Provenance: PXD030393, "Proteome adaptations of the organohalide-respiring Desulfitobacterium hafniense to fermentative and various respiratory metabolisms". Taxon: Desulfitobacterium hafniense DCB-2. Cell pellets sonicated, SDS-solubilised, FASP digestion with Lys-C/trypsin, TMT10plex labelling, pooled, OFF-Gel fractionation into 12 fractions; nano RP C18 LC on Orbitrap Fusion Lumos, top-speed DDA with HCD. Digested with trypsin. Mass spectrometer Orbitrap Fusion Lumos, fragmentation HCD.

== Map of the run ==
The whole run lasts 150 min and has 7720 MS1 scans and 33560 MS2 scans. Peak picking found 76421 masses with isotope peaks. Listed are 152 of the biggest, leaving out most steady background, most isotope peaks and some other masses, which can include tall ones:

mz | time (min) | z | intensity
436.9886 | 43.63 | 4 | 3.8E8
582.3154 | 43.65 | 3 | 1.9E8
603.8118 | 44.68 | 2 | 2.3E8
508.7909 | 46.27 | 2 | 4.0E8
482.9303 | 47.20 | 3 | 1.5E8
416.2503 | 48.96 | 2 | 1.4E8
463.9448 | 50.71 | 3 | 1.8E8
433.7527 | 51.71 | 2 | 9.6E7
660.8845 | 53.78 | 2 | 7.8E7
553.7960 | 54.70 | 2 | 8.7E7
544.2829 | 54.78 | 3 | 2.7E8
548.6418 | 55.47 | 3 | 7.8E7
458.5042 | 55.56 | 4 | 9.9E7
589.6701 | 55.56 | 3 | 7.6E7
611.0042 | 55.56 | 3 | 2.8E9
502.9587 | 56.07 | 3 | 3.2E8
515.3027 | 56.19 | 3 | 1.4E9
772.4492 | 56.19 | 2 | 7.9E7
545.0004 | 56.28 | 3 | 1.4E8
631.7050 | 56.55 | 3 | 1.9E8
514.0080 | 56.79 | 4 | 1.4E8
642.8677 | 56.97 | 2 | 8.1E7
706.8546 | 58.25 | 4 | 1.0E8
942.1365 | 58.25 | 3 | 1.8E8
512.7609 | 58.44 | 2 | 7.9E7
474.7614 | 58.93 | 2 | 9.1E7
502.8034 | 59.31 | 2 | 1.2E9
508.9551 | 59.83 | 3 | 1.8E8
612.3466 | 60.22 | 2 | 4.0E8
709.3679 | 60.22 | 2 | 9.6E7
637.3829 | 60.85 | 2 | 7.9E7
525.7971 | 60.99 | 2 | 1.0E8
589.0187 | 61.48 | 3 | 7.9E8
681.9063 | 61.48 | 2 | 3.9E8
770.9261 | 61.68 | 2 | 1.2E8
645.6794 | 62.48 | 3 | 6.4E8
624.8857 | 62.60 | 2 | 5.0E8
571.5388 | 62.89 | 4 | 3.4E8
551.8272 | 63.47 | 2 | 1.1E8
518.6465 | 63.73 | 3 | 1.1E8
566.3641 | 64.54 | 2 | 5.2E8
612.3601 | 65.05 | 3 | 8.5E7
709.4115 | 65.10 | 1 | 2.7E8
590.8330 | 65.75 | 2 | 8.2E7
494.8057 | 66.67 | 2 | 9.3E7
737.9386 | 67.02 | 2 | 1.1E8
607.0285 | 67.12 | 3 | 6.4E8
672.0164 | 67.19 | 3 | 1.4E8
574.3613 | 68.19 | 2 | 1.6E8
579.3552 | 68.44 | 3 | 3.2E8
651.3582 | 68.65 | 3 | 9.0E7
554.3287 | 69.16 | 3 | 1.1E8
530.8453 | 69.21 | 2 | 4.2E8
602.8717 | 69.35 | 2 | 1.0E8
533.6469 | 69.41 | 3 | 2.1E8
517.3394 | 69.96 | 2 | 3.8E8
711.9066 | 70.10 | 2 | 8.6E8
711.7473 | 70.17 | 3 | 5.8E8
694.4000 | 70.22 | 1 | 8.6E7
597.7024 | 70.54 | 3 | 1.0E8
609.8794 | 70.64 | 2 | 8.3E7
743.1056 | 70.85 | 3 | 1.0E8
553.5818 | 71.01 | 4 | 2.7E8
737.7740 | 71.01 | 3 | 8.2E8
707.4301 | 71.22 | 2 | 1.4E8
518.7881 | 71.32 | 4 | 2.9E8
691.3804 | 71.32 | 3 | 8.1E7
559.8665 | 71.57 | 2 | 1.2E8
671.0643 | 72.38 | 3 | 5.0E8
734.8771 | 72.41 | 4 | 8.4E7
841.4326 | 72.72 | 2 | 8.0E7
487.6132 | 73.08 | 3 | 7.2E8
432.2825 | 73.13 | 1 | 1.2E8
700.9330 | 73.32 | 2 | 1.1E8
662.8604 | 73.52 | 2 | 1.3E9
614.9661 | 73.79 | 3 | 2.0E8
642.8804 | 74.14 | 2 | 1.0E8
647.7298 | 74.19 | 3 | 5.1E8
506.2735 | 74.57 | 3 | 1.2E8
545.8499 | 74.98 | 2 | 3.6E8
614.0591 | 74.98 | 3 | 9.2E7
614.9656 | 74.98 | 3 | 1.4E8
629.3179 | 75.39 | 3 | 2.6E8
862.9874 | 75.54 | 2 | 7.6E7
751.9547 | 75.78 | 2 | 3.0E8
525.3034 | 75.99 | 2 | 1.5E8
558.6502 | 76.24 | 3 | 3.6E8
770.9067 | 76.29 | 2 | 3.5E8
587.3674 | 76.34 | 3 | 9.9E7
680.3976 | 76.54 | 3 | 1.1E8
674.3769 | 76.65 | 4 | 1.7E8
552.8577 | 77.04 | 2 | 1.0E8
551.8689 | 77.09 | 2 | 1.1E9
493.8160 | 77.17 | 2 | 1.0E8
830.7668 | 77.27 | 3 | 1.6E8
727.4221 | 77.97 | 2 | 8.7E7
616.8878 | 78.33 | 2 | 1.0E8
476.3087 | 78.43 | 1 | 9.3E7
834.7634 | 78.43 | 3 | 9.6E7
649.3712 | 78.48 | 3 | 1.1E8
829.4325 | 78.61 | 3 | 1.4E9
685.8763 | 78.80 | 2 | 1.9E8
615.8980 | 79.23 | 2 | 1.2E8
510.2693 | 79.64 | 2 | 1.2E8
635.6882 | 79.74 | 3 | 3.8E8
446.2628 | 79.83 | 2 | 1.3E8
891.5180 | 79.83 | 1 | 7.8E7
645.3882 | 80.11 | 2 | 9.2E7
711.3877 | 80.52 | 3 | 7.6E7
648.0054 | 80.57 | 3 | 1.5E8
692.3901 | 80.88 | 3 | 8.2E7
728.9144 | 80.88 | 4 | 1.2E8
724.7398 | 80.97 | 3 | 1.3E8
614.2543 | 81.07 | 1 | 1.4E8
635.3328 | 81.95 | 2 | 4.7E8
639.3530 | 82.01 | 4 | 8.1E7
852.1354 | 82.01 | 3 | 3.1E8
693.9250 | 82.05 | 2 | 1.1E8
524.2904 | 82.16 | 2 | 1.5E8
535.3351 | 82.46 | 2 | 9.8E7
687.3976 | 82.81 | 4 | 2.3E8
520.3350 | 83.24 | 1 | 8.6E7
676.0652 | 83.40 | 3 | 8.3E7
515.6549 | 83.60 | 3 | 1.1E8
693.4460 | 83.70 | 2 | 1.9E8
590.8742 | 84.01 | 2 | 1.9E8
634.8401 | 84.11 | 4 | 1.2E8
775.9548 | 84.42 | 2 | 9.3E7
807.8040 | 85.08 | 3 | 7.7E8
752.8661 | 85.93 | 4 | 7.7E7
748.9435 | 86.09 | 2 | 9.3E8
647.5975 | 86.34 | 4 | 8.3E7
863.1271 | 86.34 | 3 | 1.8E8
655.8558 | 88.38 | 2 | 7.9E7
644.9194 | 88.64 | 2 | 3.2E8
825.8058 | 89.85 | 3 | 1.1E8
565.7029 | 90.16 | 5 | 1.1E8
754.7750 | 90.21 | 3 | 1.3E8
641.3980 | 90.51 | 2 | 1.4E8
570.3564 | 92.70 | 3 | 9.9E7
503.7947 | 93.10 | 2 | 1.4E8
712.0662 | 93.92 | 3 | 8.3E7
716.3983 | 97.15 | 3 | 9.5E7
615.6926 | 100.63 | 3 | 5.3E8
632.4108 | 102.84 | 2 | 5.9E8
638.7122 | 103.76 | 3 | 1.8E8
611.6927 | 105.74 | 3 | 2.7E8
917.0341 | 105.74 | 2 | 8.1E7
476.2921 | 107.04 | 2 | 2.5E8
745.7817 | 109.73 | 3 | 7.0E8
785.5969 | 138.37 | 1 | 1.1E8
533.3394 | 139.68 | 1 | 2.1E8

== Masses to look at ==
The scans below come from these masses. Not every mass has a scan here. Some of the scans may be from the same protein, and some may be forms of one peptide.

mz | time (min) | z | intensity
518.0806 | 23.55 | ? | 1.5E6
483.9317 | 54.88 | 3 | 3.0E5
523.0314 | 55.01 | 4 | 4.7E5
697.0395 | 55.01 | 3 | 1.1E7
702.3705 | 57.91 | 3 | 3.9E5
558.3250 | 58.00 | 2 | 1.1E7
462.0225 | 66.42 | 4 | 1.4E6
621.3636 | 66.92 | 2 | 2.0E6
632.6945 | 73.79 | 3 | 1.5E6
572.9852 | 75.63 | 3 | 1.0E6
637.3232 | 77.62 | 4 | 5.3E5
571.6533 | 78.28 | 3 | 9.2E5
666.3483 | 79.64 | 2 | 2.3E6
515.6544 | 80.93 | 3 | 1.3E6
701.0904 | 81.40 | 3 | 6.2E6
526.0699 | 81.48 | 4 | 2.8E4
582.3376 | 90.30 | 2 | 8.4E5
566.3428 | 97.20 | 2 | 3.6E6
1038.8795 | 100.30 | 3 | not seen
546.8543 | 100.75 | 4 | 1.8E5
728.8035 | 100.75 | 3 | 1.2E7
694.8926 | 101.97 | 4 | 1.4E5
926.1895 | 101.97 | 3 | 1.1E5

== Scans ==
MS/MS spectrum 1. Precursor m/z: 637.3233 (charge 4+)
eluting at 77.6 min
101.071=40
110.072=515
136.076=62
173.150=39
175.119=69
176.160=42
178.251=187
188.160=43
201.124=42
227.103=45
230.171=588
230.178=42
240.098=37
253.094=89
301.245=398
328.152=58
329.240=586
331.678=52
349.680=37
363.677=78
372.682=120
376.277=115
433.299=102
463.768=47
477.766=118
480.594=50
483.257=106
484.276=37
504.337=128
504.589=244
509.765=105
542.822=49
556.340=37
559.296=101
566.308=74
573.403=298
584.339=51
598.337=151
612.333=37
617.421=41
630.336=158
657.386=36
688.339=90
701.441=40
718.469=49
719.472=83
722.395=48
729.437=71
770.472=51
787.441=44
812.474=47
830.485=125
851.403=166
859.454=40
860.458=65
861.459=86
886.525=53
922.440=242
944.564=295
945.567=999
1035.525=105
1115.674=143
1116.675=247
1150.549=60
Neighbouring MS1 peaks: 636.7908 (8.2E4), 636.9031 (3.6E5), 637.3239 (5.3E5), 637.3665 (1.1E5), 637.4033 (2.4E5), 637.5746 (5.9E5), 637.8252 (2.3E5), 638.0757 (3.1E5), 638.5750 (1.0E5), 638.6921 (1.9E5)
Peak annotations: 175.119 y1 +R, 559.296 y4 +QQQ, 688.339 y5 +E, 851.403 y6 +Y, 922.440 y7 +A, 1035.525 y8 +I, 1150.549 y9 +D, 509.765 b6^2, 566.308 b7^2 +L, 630.336 b8^2 +Q, 504.589 b10^3 +HD, 484.276 b2-NH3, 612.333 b3-NH3, 101.071 immonium Q, 110.072 immonium H, 136.076 immonium Y, 230.171 whole tag
Rank 1: [TMT6plex]-RDQLM[Oxidation]ELQHDIAYEQQQR [high, 99%]
Protein: Ribosomal protein uS12 methylthiotransferase RimO (rimO, Q24W37)
Likely interfering peptide: [TMT6plex]-VPETLAGK[TMT6plex], 2+, precursor 636.90. Ions: 376.277 y1, 433.299 y2, 504.337 y3, 617.421 y4, 718.469 y5, 944.564 y7

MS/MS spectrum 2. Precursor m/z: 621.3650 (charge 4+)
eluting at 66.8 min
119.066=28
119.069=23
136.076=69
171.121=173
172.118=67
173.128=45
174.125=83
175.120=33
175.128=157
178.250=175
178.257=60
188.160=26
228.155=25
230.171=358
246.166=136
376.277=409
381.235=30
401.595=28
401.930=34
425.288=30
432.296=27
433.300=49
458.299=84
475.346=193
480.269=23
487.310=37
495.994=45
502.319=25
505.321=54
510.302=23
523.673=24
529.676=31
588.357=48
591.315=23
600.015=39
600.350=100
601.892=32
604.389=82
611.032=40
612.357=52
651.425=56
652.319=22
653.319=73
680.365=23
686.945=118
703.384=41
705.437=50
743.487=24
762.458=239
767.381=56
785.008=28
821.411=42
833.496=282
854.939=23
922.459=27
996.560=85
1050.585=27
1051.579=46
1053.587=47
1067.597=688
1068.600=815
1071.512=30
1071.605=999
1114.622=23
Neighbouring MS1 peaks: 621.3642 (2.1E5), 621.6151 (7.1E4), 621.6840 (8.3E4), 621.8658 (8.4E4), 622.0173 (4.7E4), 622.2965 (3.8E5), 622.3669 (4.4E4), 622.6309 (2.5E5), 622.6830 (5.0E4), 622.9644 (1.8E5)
Peak annotations: 376.277 y1 +K[TMT6plex], 505.321 y2 +E, 767.381 y4 +DM[Oxidation], 601.892 b4^2, 401.595 b4^3, 651.425 b5^2 +V, 686.945 b6^2 +A, 458.299 b6^3, 743.487 b7^2 +L, 495.994 b7^3, 529.676 b8^3 +T, 611.032 b10^3 +ED, 487.310 y2-H2O, 588.357 y3-CH4SO, 703.384 y4-CH4SO, 785.008 b8-H2O^2, 230.171 whole tag, 401.930 b4^3 isotope
Rank 1: [TMT6plex]-K[TMT6plex]K[TMT6plex]EEVALTEDM[Oxidation]EK[TMT6plex] [fairly high, 90%]
Protein: CRISPR-associated exonuclease Cas4 (Dhaf_3932, B8FSF9)

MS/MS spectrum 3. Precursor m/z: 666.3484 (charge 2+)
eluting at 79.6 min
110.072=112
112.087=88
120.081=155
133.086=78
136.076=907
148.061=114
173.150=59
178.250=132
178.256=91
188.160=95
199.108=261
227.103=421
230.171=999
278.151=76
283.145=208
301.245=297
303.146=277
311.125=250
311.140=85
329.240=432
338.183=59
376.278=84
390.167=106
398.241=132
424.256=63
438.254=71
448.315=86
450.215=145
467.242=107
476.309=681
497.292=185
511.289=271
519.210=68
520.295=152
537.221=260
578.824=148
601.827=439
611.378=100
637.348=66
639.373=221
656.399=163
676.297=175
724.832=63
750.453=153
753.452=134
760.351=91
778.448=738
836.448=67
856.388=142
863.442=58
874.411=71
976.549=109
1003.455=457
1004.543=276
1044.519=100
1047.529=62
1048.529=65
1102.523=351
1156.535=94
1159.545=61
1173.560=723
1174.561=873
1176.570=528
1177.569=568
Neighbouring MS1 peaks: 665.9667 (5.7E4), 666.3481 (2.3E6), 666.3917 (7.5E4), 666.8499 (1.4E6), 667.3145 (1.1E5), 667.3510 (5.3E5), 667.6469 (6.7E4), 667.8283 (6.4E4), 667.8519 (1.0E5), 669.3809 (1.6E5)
Peak annotations: 148.061 y1 +E, 311.125 y2 +Y, 537.221 y4 +PE, 856.388 y6 +YR, 1003.455 y7 +F, 329.240 b1 +[TMT6plex]-V, 476.309 b2 +F, 639.373 b3 +Y, 398.241 b4^2 +R, 511.289 b6^2 +PE, 519.210 y4-H2O, 676.297 y5-NH3, 778.448 b4-NH3, 438.254 b5-NH3^2, 1004.543 b6-NH3, 301.245 a1, 448.315 a2, 611.378 a3, 390.167 int. PEY, 467.242 int. FYR, 112.087 immonium R-NH3, 120.081 immonium F, 136.076 immonium Y, 230.171 whole tag
Rank 1: [TMT6plex]-VFYRPEYE [high, 99%]
Protein: DNA binding domain protein, excisionase family (Dhaf_2009, B8FRD1)

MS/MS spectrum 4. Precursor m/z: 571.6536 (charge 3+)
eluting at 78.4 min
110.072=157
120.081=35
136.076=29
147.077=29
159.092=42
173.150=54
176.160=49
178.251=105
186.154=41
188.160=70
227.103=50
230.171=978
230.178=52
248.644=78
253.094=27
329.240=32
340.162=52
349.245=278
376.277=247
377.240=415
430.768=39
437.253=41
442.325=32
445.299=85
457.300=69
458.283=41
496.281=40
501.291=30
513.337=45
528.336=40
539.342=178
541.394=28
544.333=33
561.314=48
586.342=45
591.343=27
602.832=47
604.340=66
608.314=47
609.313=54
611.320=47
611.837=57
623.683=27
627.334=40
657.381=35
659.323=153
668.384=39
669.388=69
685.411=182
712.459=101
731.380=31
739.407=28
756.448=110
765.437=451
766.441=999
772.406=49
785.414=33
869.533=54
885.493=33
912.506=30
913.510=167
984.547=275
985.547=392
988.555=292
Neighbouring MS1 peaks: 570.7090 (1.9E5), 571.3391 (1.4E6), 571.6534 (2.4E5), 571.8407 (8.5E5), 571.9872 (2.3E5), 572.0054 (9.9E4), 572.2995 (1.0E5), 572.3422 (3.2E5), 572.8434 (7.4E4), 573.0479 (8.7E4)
Peak annotations: 376.277 y1 +K[TMT6plex], 513.337 y2 +H, 659.323 b4, 772.406 b5 +I, 885.493 b6 +I, 110.072 immonium H, 159.092 immonium W, 230.171 whole tag
Rank 1: [TMT6plex]-EANDIIWEHK[TMT6plex] [fairly high, 90%]
Protein: IMP dehydrogenase (Dhaf_3214, B8G1I1)

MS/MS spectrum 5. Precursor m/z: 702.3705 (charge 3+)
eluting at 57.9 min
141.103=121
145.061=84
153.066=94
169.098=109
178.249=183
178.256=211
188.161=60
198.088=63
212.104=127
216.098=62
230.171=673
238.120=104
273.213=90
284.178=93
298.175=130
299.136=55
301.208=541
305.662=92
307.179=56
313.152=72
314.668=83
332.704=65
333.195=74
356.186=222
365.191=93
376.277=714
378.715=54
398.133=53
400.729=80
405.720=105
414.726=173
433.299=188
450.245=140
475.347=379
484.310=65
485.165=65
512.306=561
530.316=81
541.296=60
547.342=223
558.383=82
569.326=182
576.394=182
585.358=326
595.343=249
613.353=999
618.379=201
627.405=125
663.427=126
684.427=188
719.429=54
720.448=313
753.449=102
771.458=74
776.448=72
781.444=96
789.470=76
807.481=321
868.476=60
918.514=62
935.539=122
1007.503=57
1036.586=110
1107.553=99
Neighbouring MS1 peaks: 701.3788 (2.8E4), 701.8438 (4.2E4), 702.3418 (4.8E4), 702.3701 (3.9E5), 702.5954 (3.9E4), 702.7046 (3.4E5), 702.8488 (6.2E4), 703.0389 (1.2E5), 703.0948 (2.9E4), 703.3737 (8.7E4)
Peak annotations: 376.277 y1 +K[TMT6plex], 433.299 y2 +G, 547.342 y3 +N, 618.379 y4 +A, 719.429 y5 +T, 776.448 y6 +G, 1107.553 y9 +TDD, 541.296 b3 +[TMT6plex]-TGH[Oxidation], 314.668 b4^2 +S, 365.191 b5^2 +T, 414.726 b6^2 +V, 450.245 b7^2 +A, 530.316 y3-NH3, 305.662 b4-H2O^2, 356.186 b5-H2O^2, 405.720 b6-H2O^2, 230.171 whole tag
Rank 1: [TMT6plex]-TGH[Oxidation]STVAVTDDGTANGK[TMT6plex] [medium, 70%] / something unlisted [very low, 30%]
Protein: IMP dehydrogenase (Dhaf_3214, B8G1I1), if the peptide is right

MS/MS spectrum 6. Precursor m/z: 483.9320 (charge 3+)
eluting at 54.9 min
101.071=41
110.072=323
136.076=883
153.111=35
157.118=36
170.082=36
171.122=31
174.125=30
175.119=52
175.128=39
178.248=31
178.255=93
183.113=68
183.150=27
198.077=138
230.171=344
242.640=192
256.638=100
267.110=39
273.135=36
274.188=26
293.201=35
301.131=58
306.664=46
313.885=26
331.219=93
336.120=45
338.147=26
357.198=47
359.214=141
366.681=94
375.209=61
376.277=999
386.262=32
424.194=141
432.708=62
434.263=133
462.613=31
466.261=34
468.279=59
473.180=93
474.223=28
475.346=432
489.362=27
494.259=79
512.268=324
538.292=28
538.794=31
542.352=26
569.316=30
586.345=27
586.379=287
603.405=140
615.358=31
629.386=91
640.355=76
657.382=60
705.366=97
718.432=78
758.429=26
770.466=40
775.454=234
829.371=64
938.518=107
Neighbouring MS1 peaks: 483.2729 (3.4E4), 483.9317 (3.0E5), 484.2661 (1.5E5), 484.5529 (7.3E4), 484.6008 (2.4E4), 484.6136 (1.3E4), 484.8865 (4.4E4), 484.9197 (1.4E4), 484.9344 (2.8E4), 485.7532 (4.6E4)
Peak annotations: 376.277 y1 +K[TMT6plex], 475.346 y2 +V, 603.405 y3 +Q, 718.432 y4 +D, 775.454 y5 +G, 938.518 y6 +Y, 359.214 b1 +[TMT6plex]-E, 512.268 b2 +H[Oxidation], 256.638 b2^2, 366.681 b4^2 +YG, 424.194 b5^2 +D, 586.379 y3-NH3, 758.429 y5-NH3, 494.259 b2-H2O, 829.371 b5-H2O, 331.219 a1, 336.120 int. YGD, 101.071 immonium Q, 110.072 immonium H, 136.076 immonium Y, 230.171 whole tag
Rank 1: [TMT6plex]-EH[Oxidation]YGDQVK[TMT6plex] [low, 60%] / something unlisted [low, 40%]
Protein: IMP dehydrogenase (Dhaf_3214, B8G1I1), if the peptide is right

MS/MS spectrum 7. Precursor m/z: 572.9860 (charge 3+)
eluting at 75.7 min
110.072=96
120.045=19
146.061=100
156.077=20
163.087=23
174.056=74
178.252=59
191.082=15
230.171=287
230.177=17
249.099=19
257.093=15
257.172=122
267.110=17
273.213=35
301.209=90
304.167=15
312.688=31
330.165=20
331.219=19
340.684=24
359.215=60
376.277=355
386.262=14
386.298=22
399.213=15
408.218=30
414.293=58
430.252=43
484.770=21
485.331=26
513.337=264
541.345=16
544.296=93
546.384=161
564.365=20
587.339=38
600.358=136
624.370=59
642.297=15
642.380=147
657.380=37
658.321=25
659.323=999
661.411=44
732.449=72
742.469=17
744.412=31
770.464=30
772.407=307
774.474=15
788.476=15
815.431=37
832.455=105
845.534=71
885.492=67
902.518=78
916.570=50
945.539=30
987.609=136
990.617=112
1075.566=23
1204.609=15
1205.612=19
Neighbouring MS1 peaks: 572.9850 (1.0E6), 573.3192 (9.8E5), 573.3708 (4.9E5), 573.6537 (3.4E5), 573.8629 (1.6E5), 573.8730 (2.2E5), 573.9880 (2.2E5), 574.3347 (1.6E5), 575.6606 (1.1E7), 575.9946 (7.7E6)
Relative to scan 4, this peptide measures about 4.00 Da heavier. Recurring here: scan 4's b4, b5, b6, y1 and y2.
Peak annotations: 376.277 y1 +K[TMT6plex], 513.337 y2 +H, 257.172 y2^2, 642.380 y3 +E, 832.455 y4 +W[Trp->Kynurenin], 945.539 y5 +I, 359.215 b1 +[TMT6plex]-E, 430.252 b2 +A, 544.296 b3 +N, 659.323 b4 +D, 772.407 b5 +I, 885.492 b6 +I, 1075.566 b7 +W[Trp->Kynurenin], 1204.609 b8 +E, 624.370 y3-H2O, 312.688 y3-H2O^2, 815.431 y4-NH3, 408.218 y4-NH3^2, 642.297 b4-NH3, 331.219 a1, 744.412 a5, 249.099 int. EH-H2O, 267.110 int. EH, 304.167 int. IW[Trp->Kynurenin], 110.072 immonium H, 230.171 whole tag, 1205.612 b8 isotope
Rank 1: [TMT6plex]-EANDIIW[Trp->Kynurenin]EHK[TMT6plex] [fairly high, 90%]
Protein: IMP dehydrogenase (Dhaf_3214, B8G1I1)

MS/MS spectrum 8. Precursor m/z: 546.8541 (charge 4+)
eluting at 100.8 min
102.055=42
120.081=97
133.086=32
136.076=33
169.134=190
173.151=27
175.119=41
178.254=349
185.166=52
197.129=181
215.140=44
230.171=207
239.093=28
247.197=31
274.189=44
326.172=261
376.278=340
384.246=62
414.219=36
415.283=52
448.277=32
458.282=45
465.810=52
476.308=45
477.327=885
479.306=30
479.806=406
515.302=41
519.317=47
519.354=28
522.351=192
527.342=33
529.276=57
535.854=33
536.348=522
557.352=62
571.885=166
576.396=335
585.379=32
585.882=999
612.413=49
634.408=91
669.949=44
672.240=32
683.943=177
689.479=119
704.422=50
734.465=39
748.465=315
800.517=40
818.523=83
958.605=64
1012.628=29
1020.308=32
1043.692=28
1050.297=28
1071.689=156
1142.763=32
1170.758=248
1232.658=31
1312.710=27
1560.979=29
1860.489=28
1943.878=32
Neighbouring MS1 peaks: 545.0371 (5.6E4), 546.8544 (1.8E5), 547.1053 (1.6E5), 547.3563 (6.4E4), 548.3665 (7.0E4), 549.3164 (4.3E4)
Peak annotations: 376.278 y1 +K[TMT6plex], 477.327 y2 +T, 576.396 y3 +V, 689.479 y4 +I, 818.523 y5 +E, 415.283 b3^2 +[TMT6plex]-LK[TMT6plex]E, 958.605 b4 +E, 479.806 b4^2, 1071.689 b5 +I, 536.348 b5^2, 1170.758 b6 +V, 585.882 b6^2, 634.408 b7^2 +P, 683.943 b8^2 +V, 748.465 b9^2 +E, 800.517 y5-H2O, 527.342 b5-H2O^2, 1043.692 a5, 1142.763 a6, 169.134 int. VP-CO, 197.129 int. VP, 326.172 int. PVE, 102.055 immonium E, 230.171 whole tag
Rank 1: [TMT6plex]-LK[TMT6plex]EEIVPVEIVTK[TMT6plex] [high, 99%]
Protein: Acetyl-CoA acetyltransferase (Dhaf_3545, B8FQA2)

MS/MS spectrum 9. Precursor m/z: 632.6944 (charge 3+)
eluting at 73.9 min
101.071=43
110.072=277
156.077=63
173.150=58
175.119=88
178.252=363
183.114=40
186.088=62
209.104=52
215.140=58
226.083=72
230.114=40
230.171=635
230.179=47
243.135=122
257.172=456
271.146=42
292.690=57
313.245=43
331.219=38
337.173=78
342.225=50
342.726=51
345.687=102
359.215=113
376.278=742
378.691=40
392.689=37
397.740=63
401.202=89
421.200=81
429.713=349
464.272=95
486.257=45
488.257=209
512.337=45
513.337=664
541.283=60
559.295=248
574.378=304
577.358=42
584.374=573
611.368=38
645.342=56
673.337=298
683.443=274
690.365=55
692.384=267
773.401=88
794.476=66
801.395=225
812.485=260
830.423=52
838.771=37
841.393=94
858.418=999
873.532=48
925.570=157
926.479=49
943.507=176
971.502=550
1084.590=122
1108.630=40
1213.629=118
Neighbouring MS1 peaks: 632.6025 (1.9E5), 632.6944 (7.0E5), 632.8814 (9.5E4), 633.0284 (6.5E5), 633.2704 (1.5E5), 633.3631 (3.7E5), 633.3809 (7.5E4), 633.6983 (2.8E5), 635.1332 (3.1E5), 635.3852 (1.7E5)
Peak annotations: 376.278 y1 +K[TMT6plex], 513.337 y2 +H, 257.172 y2^2, 584.374 y3 +A, 292.690 y3^2, 683.443 y4 +V, 342.225 y4^2, 812.485 y5 +E, 925.570 y6 +I, 359.215 b1 +[TMT6plex]-Q[Deamidated], 488.257 b2 +E, 559.295 b3 +A, 673.337 b4 +N, 801.395 b5 +Q, 858.418 b6 +G, 971.502 b7 +L, 1084.590 b8 +I, 1213.629 b9 +E, 794.476 y5-H2O, 397.740 y5-H2O^2, 541.283 b3-H2O, 841.393 b6-NH3, 331.219 a1, 645.342 a4, 773.401 a5, 830.423 a6, 943.507 a7, 186.088 int. AN, 209.104 int. AH, 215.140 int. IE-CO, 243.135 int. IE, 101.071 immonium Q, 110.072 immonium H, 230.171 whole tag
Rank 1: [TMT6plex]-Q[Deamidated]EANQGLIEVAHK[TMT6plex] [high, 99%]
Protein: Cobalamin (Vitamin B12) biosynthesis CbiX protein (Dhaf_1302, B8G240)

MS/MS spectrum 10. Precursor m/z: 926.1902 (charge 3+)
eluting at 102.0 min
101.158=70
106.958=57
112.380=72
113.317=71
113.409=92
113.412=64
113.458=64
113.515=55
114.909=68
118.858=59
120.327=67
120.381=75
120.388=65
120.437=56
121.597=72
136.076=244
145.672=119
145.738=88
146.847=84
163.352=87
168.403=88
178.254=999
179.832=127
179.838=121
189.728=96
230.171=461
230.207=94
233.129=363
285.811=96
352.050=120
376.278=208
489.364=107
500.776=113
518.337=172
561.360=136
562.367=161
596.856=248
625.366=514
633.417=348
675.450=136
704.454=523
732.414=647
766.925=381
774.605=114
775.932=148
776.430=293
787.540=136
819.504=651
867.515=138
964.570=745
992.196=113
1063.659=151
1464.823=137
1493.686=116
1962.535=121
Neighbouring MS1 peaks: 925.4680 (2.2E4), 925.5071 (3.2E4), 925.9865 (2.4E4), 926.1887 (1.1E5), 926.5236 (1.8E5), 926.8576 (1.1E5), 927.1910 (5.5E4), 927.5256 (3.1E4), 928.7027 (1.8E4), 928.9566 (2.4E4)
Peak annotations: 376.278 y1 +K[TMT6plex], 489.364 y2 +L, 633.417 y4 +GS, 704.454 y5 +A, 867.515 y6 +Y, 964.570 y7 +P, 1063.659 b5, 596.856 b6^2 +E, 625.366 b7^2 +G, 732.414 b9^2 +VD, 775.932 b10^2 +S, 766.925 b10-H2O^2, 136.076 immonium Y, 230.171 whole tag
Rank 1: [TMT6plex]-K[TMT6plex]LSFEEGVDSYVPYAGSLK[TMT6plex] [high, 99%]
Protein: IMP dehydrogenase (Dhaf_3214, B8G1I1)

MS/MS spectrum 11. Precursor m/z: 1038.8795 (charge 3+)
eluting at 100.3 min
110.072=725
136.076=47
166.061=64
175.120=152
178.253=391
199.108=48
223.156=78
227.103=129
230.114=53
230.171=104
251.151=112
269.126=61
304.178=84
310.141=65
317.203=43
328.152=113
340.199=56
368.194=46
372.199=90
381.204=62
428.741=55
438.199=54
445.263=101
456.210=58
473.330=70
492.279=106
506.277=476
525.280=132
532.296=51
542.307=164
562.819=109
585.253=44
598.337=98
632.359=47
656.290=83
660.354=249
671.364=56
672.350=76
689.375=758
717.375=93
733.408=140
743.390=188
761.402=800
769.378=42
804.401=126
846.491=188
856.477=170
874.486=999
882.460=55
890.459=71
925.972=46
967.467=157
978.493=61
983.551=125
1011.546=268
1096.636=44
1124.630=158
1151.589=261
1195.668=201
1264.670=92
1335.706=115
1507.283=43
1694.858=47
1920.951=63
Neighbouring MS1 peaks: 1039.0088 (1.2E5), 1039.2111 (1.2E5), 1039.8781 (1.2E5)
Peak annotations: 175.120 y1 +R, 542.307 y5, 689.375 y6 +F, 804.401 y7 +D, 967.467 y8 +Y, 1151.589 y10 +LA, 1264.670 y11 +L, 1335.706 y12 +A, 317.203 b1 +[TMT6plex]-S, 445.263 b2 +Q, 532.296 b3 +S, 660.354 b4 +Q, 761.402 b5 +T, 874.486 b6 +I, 1011.546 b7 +H, 506.277 b7^2, 1124.630 b8 +L, 562.819 b8^2, 1195.668 b9 +A, 598.337 b9^2, 890.459 b14^2, 925.972 b15^2 +A, 525.280 y5-NH3, 672.350 y6-NH3, 743.390 b5-H2O, 856.477 b6-H2O, 632.359 a4, 733.408 a5, 846.491 a6, 983.551 a7, 1096.636 a8, 199.108 int. PE-CO, 223.156 int. IH-CO, 227.103 int. PE, 230.114 int. QT, 251.151 int. IH, 269.126 int. PGN, 310.141 int. PET-H2O, 328.152 int. PET, 368.194 int. PGNV, 456.210 int. PETQ, 585.253 int. PETQE, 656.290 int. PETQEA, 110.072 immonium H, 136.076 immonium Y, 230.171 whole tag
Rank 1: [TMT6plex]-SQSQTIHLAPETQEALLAYDFPGNVR [high, 99%]
Protein: Stage 0 sporulation protein A homolog (Dhaf_4779, B8FZ22)

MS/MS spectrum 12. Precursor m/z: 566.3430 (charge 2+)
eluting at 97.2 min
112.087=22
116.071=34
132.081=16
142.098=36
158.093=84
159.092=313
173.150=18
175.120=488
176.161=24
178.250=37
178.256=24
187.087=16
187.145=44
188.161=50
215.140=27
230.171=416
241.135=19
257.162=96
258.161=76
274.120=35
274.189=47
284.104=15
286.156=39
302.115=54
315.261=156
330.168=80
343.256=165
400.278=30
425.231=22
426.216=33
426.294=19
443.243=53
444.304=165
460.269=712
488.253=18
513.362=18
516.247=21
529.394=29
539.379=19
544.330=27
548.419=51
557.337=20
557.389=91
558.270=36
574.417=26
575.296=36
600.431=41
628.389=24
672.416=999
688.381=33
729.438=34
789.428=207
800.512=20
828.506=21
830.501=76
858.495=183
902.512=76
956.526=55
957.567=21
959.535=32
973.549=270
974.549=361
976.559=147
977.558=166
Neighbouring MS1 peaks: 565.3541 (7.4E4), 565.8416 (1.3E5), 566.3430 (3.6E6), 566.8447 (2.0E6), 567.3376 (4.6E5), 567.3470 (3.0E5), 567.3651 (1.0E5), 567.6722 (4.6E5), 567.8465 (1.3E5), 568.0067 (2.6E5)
Peak annotations: 175.120 y1 +R, 274.189 y2 +V, 460.269 y3 +W, 575.296 y4 +D, 688.381 y5 +I, 789.428 y6 +T, 343.256 b1 +[TMT6plex]-I, 444.304 b2 +T, 557.389 b3 +I, 672.416 b4 +D, 858.495 b5 +W, 957.567 b6 +V, 158.093 y1-NH3, 257.162 y2-NH3, 443.243 y3-NH3, 558.270 y4-NH3, 426.294 b2-H2O, 539.379 b3-H2O, 315.261 a1, 529.394 a3, 830.501 a5, 557.337 precursor-H2O^2, 187.145 int. TI-CO, 215.140 int. TI, 258.161 int. WV-CO, 274.120 int. DW-CO, 286.156 int. WV, 302.115 int. DW, 330.168 int. TID, 516.247 int. TIDW, 112.087 immonium R-NH3, 159.092 immonium W, 230.171 whole tag
Rank 1: [TMT6plex]-ITIDWVR [high, 99%]
Protein: IMP dehydrogenase (Dhaf_3214, B8G1I1)

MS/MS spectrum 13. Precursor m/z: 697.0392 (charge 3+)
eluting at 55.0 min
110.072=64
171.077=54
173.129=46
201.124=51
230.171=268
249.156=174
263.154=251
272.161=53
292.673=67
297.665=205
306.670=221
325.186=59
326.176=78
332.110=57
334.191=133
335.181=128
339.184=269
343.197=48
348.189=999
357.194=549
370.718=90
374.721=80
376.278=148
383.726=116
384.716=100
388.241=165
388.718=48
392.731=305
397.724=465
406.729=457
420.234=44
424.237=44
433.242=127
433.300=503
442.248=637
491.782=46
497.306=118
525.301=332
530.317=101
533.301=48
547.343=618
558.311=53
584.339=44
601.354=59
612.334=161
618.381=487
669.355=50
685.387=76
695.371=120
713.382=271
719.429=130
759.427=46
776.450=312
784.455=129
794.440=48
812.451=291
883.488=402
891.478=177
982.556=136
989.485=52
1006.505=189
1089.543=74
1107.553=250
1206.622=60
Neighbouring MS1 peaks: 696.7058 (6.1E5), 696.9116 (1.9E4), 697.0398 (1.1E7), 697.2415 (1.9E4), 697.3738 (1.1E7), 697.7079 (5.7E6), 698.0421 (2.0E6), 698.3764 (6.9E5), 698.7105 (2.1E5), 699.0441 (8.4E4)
Peak annotations: 376.278 y1 +K[TMT6plex], 433.300 y2 +G, 547.343 y3 +N, 618.381 y4 +A, 719.429 y5 +T, 776.450 y6 +G, 891.478 y7 +D, 1006.505 y8 +D, 1107.553 y9 +T, 1206.622 y10 +V, 388.241 b2 +[TMT6plex]-TG, 525.301 b3 +H, 263.154 b3^2, 612.334 b4 +S, 306.670 b4^2, 713.382 b5 +T, 357.194 b5^2, 812.451 b6 +V, 406.729 b6^2, 883.488 b7 +A, 442.248 b7^2, 982.556 b8 +V, 491.782 b8^2, 530.317 y3-NH3, 601.354 y4-NH3, 759.427 y6-NH3, 989.485 y8-NH3, 1089.543 y9-H2O, 297.665 b4-H2O^2, 695.371 b5-H2O, 348.189 b5-H2O^2, 794.440 b6-H2O, 397.724 b6-H2O^2, 433.242 b7-H2O^2, 533.301 b9-H2O^2, 497.306 a3, 584.339 a4, 685.387 a5, 784.455 a6, 173.129 int. TV-CO, 201.124 int. TV, 272.161 int. TVA, 332.110 int. TDD, 110.072 immonium H, 230.171 whole tag
Rank 1: [TMT6plex]-TGHSTVAVTDDGTANGK[TMT6plex] [high, 99%]
Protein: IMP dehydrogenase (Dhaf_3214, B8G1I1)

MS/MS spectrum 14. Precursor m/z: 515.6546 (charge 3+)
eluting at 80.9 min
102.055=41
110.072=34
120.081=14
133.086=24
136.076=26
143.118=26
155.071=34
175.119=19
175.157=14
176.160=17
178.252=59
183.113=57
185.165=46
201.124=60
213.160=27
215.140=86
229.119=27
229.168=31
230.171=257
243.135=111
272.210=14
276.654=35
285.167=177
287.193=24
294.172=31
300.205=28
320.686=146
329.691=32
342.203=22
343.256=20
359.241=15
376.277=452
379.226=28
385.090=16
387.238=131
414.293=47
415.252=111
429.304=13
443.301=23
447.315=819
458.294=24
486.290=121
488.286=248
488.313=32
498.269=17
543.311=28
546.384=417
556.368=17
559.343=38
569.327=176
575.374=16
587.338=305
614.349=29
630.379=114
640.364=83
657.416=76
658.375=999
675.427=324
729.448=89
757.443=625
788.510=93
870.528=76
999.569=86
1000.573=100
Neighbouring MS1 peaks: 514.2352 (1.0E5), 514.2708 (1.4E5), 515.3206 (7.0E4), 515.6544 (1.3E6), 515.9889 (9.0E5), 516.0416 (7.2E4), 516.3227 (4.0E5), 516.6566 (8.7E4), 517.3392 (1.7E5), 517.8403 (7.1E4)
Peak annotations: 376.277 y1 +K[TMT6plex], 447.315 y2 +A, 546.384 y3 +V, 675.427 y4 +E, 788.510 y5 +I, 287.193 b1 +[TMT6plex]-G, 415.252 b2 +Q, 486.290 b3 +A, 587.338 b4 +T, 658.375 b5 +A, 757.443 b6 +V, 870.528 b7 +I, 999.569 b8 +E, 429.304 y2-H2O, 657.416 y4-H2O, 569.327 b4-H2O, 640.364 b5-H2O, 458.294 a3, 559.343 a4, 630.379 a5, 729.448 a6, 185.165 int. VI-CO, 201.124 int. EV-CO, 213.160 int. VI, 215.140 int. IE-CO, 229.119 int. EV, 243.135 int. IE, 342.203 int. VIE, 102.055 immonium E, 230.171 whole tag, 1000.573 b8 isotope
Rank 1: [TMT6plex]-GQATAVIEVAK[TMT6plex] [high, 99%]
Protein: IMP dehydrogenase (Dhaf_3214, B8G1I1)

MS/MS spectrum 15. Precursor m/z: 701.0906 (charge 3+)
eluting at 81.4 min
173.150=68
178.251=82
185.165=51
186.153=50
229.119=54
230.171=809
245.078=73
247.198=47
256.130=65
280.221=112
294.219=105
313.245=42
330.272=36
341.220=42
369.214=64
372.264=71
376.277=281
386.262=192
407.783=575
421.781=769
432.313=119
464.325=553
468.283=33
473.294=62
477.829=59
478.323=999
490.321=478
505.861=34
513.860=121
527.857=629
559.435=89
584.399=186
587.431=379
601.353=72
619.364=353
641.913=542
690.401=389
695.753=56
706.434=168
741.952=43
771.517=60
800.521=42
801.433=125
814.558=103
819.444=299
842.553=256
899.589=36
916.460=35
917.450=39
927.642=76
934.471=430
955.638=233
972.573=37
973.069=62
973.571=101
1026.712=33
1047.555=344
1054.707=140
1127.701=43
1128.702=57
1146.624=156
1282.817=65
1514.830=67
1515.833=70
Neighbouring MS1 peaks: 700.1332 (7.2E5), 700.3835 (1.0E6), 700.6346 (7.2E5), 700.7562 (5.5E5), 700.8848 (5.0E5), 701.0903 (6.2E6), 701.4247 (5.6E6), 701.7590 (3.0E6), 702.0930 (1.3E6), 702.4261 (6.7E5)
Peak annotations: 376.277 y1 +K[TMT6plex], 490.321 y2 +N, 619.364 y3 +E, 690.401 y4 +A, 819.444 y5 +E, 934.471 y6 +D, 1047.555 y7 +L, 1146.624 y8 +V, 1514.830 y12, 587.431 b1 +[TMT6plex]-K[TMT6plex], 294.219 b1^2, 771.517 b3 +PS, 386.262 b3^2, 842.553 b4 +A, 421.781 b4^2, 955.638 b5 +I, 478.323 b5^2, 1054.707 b6 +V, 527.857 b6^2, 584.399 b7^2 +L, 1282.817 b8 +D, 641.913 b8^2, 706.434 b9^2 +E, 741.952 b10^2 +A, 473.294 y2-NH3, 601.353 y3-H2O, 801.433 y5-H2O, 916.460 y6-H2O, 917.450 y6-NH3, 559.435 a1, 814.558 a4, 927.642 a5, 1026.712 a6, 229.119 int. LD, 245.078 int. DE, 256.130 int. PSA, 369.214 int. PSAI, 468.283 int. PSAIV, 230.171 whole tag, 1515.833 y12 isotope
Rank 1: [TMT6plex]-K[TMT6plex]PSAIVLDEAENK[TMT6plex] [high, 99%]
Protein: 40-residue YVTN family beta-propeller repeat protein (Dhaf_3472, B8FQ29)

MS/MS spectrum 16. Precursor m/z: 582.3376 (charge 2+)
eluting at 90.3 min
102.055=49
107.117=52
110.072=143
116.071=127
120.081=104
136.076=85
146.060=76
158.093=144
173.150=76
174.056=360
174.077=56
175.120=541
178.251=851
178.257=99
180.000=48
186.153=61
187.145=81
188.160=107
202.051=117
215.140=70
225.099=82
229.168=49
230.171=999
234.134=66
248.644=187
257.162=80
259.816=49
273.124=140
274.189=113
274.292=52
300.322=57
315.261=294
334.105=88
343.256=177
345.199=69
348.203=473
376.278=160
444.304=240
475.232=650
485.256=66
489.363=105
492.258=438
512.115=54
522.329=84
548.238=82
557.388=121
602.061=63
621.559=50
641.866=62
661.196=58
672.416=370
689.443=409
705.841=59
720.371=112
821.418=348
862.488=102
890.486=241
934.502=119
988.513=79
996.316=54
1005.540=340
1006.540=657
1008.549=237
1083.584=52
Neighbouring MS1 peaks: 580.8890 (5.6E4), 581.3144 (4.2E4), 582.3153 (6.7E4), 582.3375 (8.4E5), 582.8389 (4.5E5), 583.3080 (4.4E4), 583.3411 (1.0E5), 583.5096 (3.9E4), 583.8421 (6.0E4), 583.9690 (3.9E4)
Relative to scan 12, the neutral mass is about 31.99 Da heavier. Recurring here: scan 12's b1, b2, b3, b4, y1 and y2. Shifted by that mass: scan 12's b5 to 890.486, y3 to 492.258, y5 to 720.371, y6 to 821.418.
Peak annotations: 175.120 y1 +R, 274.189 y2 +V, 492.258 y3 +W[Dioxidation], 720.371 y5 +ID, 821.418 y6 +T, 343.256 b1 +[TMT6plex]-I, 444.304 b2 +T, 557.388 b3 +I, 672.416 b4 +D, 890.486 b5 +W[Dioxidation], 158.093 y1-NH3, 257.162 y2-NH3, 475.232 y3-NH3, 315.261 a1, 862.488 a5, 548.238 int. TIDW[Dioxidation], 230.171 whole tag
Rank 1: [TMT6plex]-ITIDW[Dioxidation]VR [fairly high, 90%]
Protein: IMP dehydrogenase (Dhaf_3214, B8G1I1)

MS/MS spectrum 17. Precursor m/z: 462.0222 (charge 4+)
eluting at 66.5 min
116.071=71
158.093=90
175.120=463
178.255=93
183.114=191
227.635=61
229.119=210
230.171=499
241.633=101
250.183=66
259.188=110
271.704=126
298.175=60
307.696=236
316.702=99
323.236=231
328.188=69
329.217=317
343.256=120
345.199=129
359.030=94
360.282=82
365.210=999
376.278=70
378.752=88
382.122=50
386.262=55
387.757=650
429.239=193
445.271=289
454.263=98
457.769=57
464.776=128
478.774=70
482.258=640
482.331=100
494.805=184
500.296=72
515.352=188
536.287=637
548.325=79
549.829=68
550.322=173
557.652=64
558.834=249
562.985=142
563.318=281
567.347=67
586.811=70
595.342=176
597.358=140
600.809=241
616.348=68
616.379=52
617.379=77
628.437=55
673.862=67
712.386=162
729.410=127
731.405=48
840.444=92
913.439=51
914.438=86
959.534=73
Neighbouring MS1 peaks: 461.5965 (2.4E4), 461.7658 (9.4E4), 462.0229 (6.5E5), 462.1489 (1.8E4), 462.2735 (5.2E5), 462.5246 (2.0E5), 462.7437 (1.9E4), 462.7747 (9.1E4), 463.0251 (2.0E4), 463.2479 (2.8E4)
Peak annotations: 175.120 y1 +R, 323.236 y3^2 +LK[TMT6plex], 387.757 y4^2 +E, 445.271 y5^2 +D, 494.805 y6^2 +V, 558.834 y7^2 +Q, 616.348 y8^2 +D, 673.862 y9^2 +D, 343.256 b1 +[TMT6plex]-L, 250.183 b2^2 +R, 307.696 b3^2 +D, 729.410 b4 +D, 365.210 b4^2, 429.239 b5^2 +Q, 478.774 b6^2 +V, 536.287 b7^2 +D, 600.809 b8^2 +E, 557.652 b10^3 +LK[TMT6plex], 158.093 y1-NH3, 515.352 y2-NH3, 628.437 y3-NH3, 378.752 y4-H2O^2, 549.829 y7-H2O^2, 550.322 y7-NH3^2, 482.331 b2-NH3, 597.358 b3-NH3, 712.386 b4-NH3, 840.444 b5-NH3, 457.769 precursor-NH3^4, 230.171 whole tag
Rank 1: [TMT6plex]-LRDDQVDELK[TMT6plex]R [high, 99%]
Protein: Transcriptional repressor, CopY family (Dhaf_2098, B8FRZ6)

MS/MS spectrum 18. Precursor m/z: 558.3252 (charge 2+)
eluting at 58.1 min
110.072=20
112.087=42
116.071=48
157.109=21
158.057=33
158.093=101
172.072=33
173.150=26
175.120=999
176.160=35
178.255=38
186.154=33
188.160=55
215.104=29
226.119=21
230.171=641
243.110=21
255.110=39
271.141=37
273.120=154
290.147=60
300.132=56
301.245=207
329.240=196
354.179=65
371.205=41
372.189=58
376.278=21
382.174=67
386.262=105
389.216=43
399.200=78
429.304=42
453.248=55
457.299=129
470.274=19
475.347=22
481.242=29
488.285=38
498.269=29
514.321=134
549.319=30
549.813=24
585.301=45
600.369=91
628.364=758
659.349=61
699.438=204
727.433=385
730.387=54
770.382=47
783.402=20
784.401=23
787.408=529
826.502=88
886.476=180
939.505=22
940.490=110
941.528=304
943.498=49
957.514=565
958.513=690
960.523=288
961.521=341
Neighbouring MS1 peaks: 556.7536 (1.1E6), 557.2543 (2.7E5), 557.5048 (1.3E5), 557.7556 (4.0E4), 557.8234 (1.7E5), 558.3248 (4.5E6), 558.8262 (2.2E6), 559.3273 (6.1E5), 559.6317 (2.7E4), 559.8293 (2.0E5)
Peak annotations: 175.120 y1 +R, 290.147 y2 +D, 389.216 y3 +V, 488.285 y4 +V, 659.349 y6 +GN, 730.387 y7 +A, 787.408 y8 +G, 329.240 b1 +[TMT6plex]-V, 386.262 b2 +G, 457.299 b3 +A, 514.321 b4 +G, 628.364 b5 +N, 727.433 b6 +V, 826.502 b7 +V, 941.528 b8 +D, 157.109 y1-H2O, 158.093 y1-NH3, 273.120 y2-NH3, 371.205 y3-H2O, 372.189 y3-NH3, 470.274 y4-H2O, 585.301 y5-NH3, 770.382 y8-NH3, 301.245 a1, 429.304 a3, 600.369 a5, 699.438 a6, 549.319 precursor-H2O^2, 549.813 precursor-NH3^2, 172.072 int. GN, 215.104 int. VD, 243.110 int. AGN, 271.141 int. GNV, 300.132 int. GAGN, 112.087 immonium R-NH3, 230.171 whole tag
Rank 1: [TMT6plex]-VGAGNVVDR [high, 99%]
Protein: IMP dehydrogenase (Dhaf_3214, B8G1I1)

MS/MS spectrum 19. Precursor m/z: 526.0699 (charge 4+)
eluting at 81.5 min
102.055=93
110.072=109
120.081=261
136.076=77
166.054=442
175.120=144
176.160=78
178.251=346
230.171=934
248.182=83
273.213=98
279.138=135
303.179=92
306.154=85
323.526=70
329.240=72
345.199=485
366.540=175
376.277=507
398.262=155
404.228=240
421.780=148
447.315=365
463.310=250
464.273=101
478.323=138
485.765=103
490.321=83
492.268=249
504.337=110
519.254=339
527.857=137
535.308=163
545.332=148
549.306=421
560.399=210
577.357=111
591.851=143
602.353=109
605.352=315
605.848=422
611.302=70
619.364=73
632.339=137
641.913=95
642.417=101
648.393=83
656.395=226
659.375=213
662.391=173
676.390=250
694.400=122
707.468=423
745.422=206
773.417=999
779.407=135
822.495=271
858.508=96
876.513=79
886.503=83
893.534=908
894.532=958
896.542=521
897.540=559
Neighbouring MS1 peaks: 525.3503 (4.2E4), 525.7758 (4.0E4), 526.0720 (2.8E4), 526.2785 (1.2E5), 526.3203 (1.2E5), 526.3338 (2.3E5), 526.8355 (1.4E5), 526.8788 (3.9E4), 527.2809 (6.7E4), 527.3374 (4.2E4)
The same neutral mass as scan 15, at another charge and at about the same time. The peaks in common include that scan's b4^2, b5^2, b6^2, b8^2, y1, y2 and y3.
Peak annotations: 376.277 y1 +K[TMT6plex], 490.321 y2 +N, 619.364 y3 +E, 421.780 b4^2, 478.323 b5^2 +I, 527.857 b6^2 +V, 641.913 b8^2 +LD, 102.055 immonium E, 230.171 whole tag, 642.417 b8^2 isotope
Rank 1: [TMT6plex]-K[TMT6plex]PSAIVLDEAENK[TMT6plex] [fairly high, 90%]
Protein: 40-residue YVTN family beta-propeller repeat protein (Dhaf_3472, B8FQ29)
Likely interfering peptide: [TMT6plex]-HEDK[TMT6plex]ELIFIDTAGR, 4+, precursor 526.30. Ions: 175.120 y1, 303.179 y3, 404.228 y4, 519.254 y5, 611.302 b3, 632.339 y6, 779.407 y7

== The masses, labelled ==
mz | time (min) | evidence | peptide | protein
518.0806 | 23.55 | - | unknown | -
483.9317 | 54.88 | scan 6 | [TMT6plex]-EH[Oxidation]YGDQVK[TMT6plex] (uncertain) | IMP dehydrogenase (B8G1I1), if the peptide is right
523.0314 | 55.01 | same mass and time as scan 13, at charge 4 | [TMT6plex]-TGHSTVAVTDDGTANGK[TMT6plex] | IMP dehydrogenase (B8G1I1)
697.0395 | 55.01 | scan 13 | [TMT6plex]-TGHSTVAVTDDGTANGK[TMT6plex] | IMP dehydrogenase (B8G1I1)
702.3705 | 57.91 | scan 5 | [TMT6plex]-TGH[Oxidation]STVAVTDDGTANGK[TMT6plex] (uncertain) | IMP dehydrogenase (B8G1I1), if the peptide is right
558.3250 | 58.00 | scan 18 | [TMT6plex]-VGAGNVVDR | IMP dehydrogenase (B8G1I1)
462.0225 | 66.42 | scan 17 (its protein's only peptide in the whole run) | [TMT6plex]-LRDDQVDELK[TMT6plex]R | Transcriptional repressor, CopY family (B8FRZ6) (rests on one peptide)
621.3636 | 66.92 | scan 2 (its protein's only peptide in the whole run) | [TMT6plex]-K[TMT6plex]K[TMT6plex]EEVALTEDM[Oxidation]EK[TMT6plex] | CRISPR-associated exonuclease Cas4 (B8FSF9) (rests on one peptide)
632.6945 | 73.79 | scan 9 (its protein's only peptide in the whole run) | [TMT6plex]-Q[Deamidated]EANQGLIEVAHK[TMT6plex] | Cobalamin (Vitamin B12) biosynthesis CbiX protein (B8G240) (rests on one peptide)
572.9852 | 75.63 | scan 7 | [TMT6plex]-EANDIIW[Trp->Kynurenin]EHK[TMT6plex] | IMP dehydrogenase (B8G1I1)
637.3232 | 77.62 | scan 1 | [TMT6plex]-RDQLM[Oxidation]ELQHDIAYEQQQR | rimO
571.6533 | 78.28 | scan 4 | [TMT6plex]-EANDIIWEHK[TMT6plex] | IMP dehydrogenase (B8G1I1)
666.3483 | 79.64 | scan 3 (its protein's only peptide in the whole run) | [TMT6plex]-VFYRPEYE | DNA binding domain protein, excisionase family (B8FRD1) (rests on one peptide)
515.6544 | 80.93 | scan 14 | [TMT6plex]-GQATAVIEVAK[TMT6plex] | IMP dehydrogenase (B8G1I1)
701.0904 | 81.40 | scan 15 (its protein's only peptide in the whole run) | [TMT6plex]-K[TMT6plex]PSAIVLDEAENK[TMT6plex] | 40-residue YVTN family beta-propeller repeat protein (B8FQ29) (rests on one peptide)
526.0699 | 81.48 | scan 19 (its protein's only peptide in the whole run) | [TMT6plex]-K[TMT6plex]PSAIVLDEAENK[TMT6plex] | 40-residue YVTN family beta-propeller repeat protein (B8FQ29) (rests on one peptide)
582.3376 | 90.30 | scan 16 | [TMT6plex]-ITIDW[Dioxidation]VR | IMP dehydrogenase (B8G1I1)
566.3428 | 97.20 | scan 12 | [TMT6plex]-ITIDWVR | IMP dehydrogenase (B8G1I1)
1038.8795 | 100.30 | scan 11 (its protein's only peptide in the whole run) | [TMT6plex]-SQSQTIHLAPETQEALLAYDFPGNVR | Stage 0 sporulation protein A homolog (B8FZ22) (rests on one peptide)
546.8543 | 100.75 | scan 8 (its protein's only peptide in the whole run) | [TMT6plex]-LK[TMT6plex]EEIVPVEIVTK[TMT6plex] | Acetyl-CoA acetyltransferase (B8FQA2) (rests on one peptide)
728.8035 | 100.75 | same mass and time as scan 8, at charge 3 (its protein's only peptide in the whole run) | [TMT6plex]-LK[TMT6plex]EEIVPVEIVTK[TMT6plex] | Acetyl-CoA acetyltransferase (B8FQA2) (rests on one peptide)
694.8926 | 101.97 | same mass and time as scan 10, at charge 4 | [TMT6plex]-K[TMT6plex]LSFEEGVDSYVPYAGSLK[TMT6plex] | IMP dehydrogenase (B8G1I1)
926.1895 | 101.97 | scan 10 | [TMT6plex]-K[TMT6plex]LSFEEGVDSYVPYAGSLK[TMT6plex] | IMP dehydrogenase (B8G1I1)

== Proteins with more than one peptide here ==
- Scans 4, 7, 10, 12, 13, 14, 16 and 18: 6 peptides of IMP dehydrogenase (Dhaf_3214, B8G1I1). These scans cover residues 126-142, 184-193, 272-278, 287-295, 330-340 and 426-444 of its 503 residues. Scans 5 and 6 may belong here too.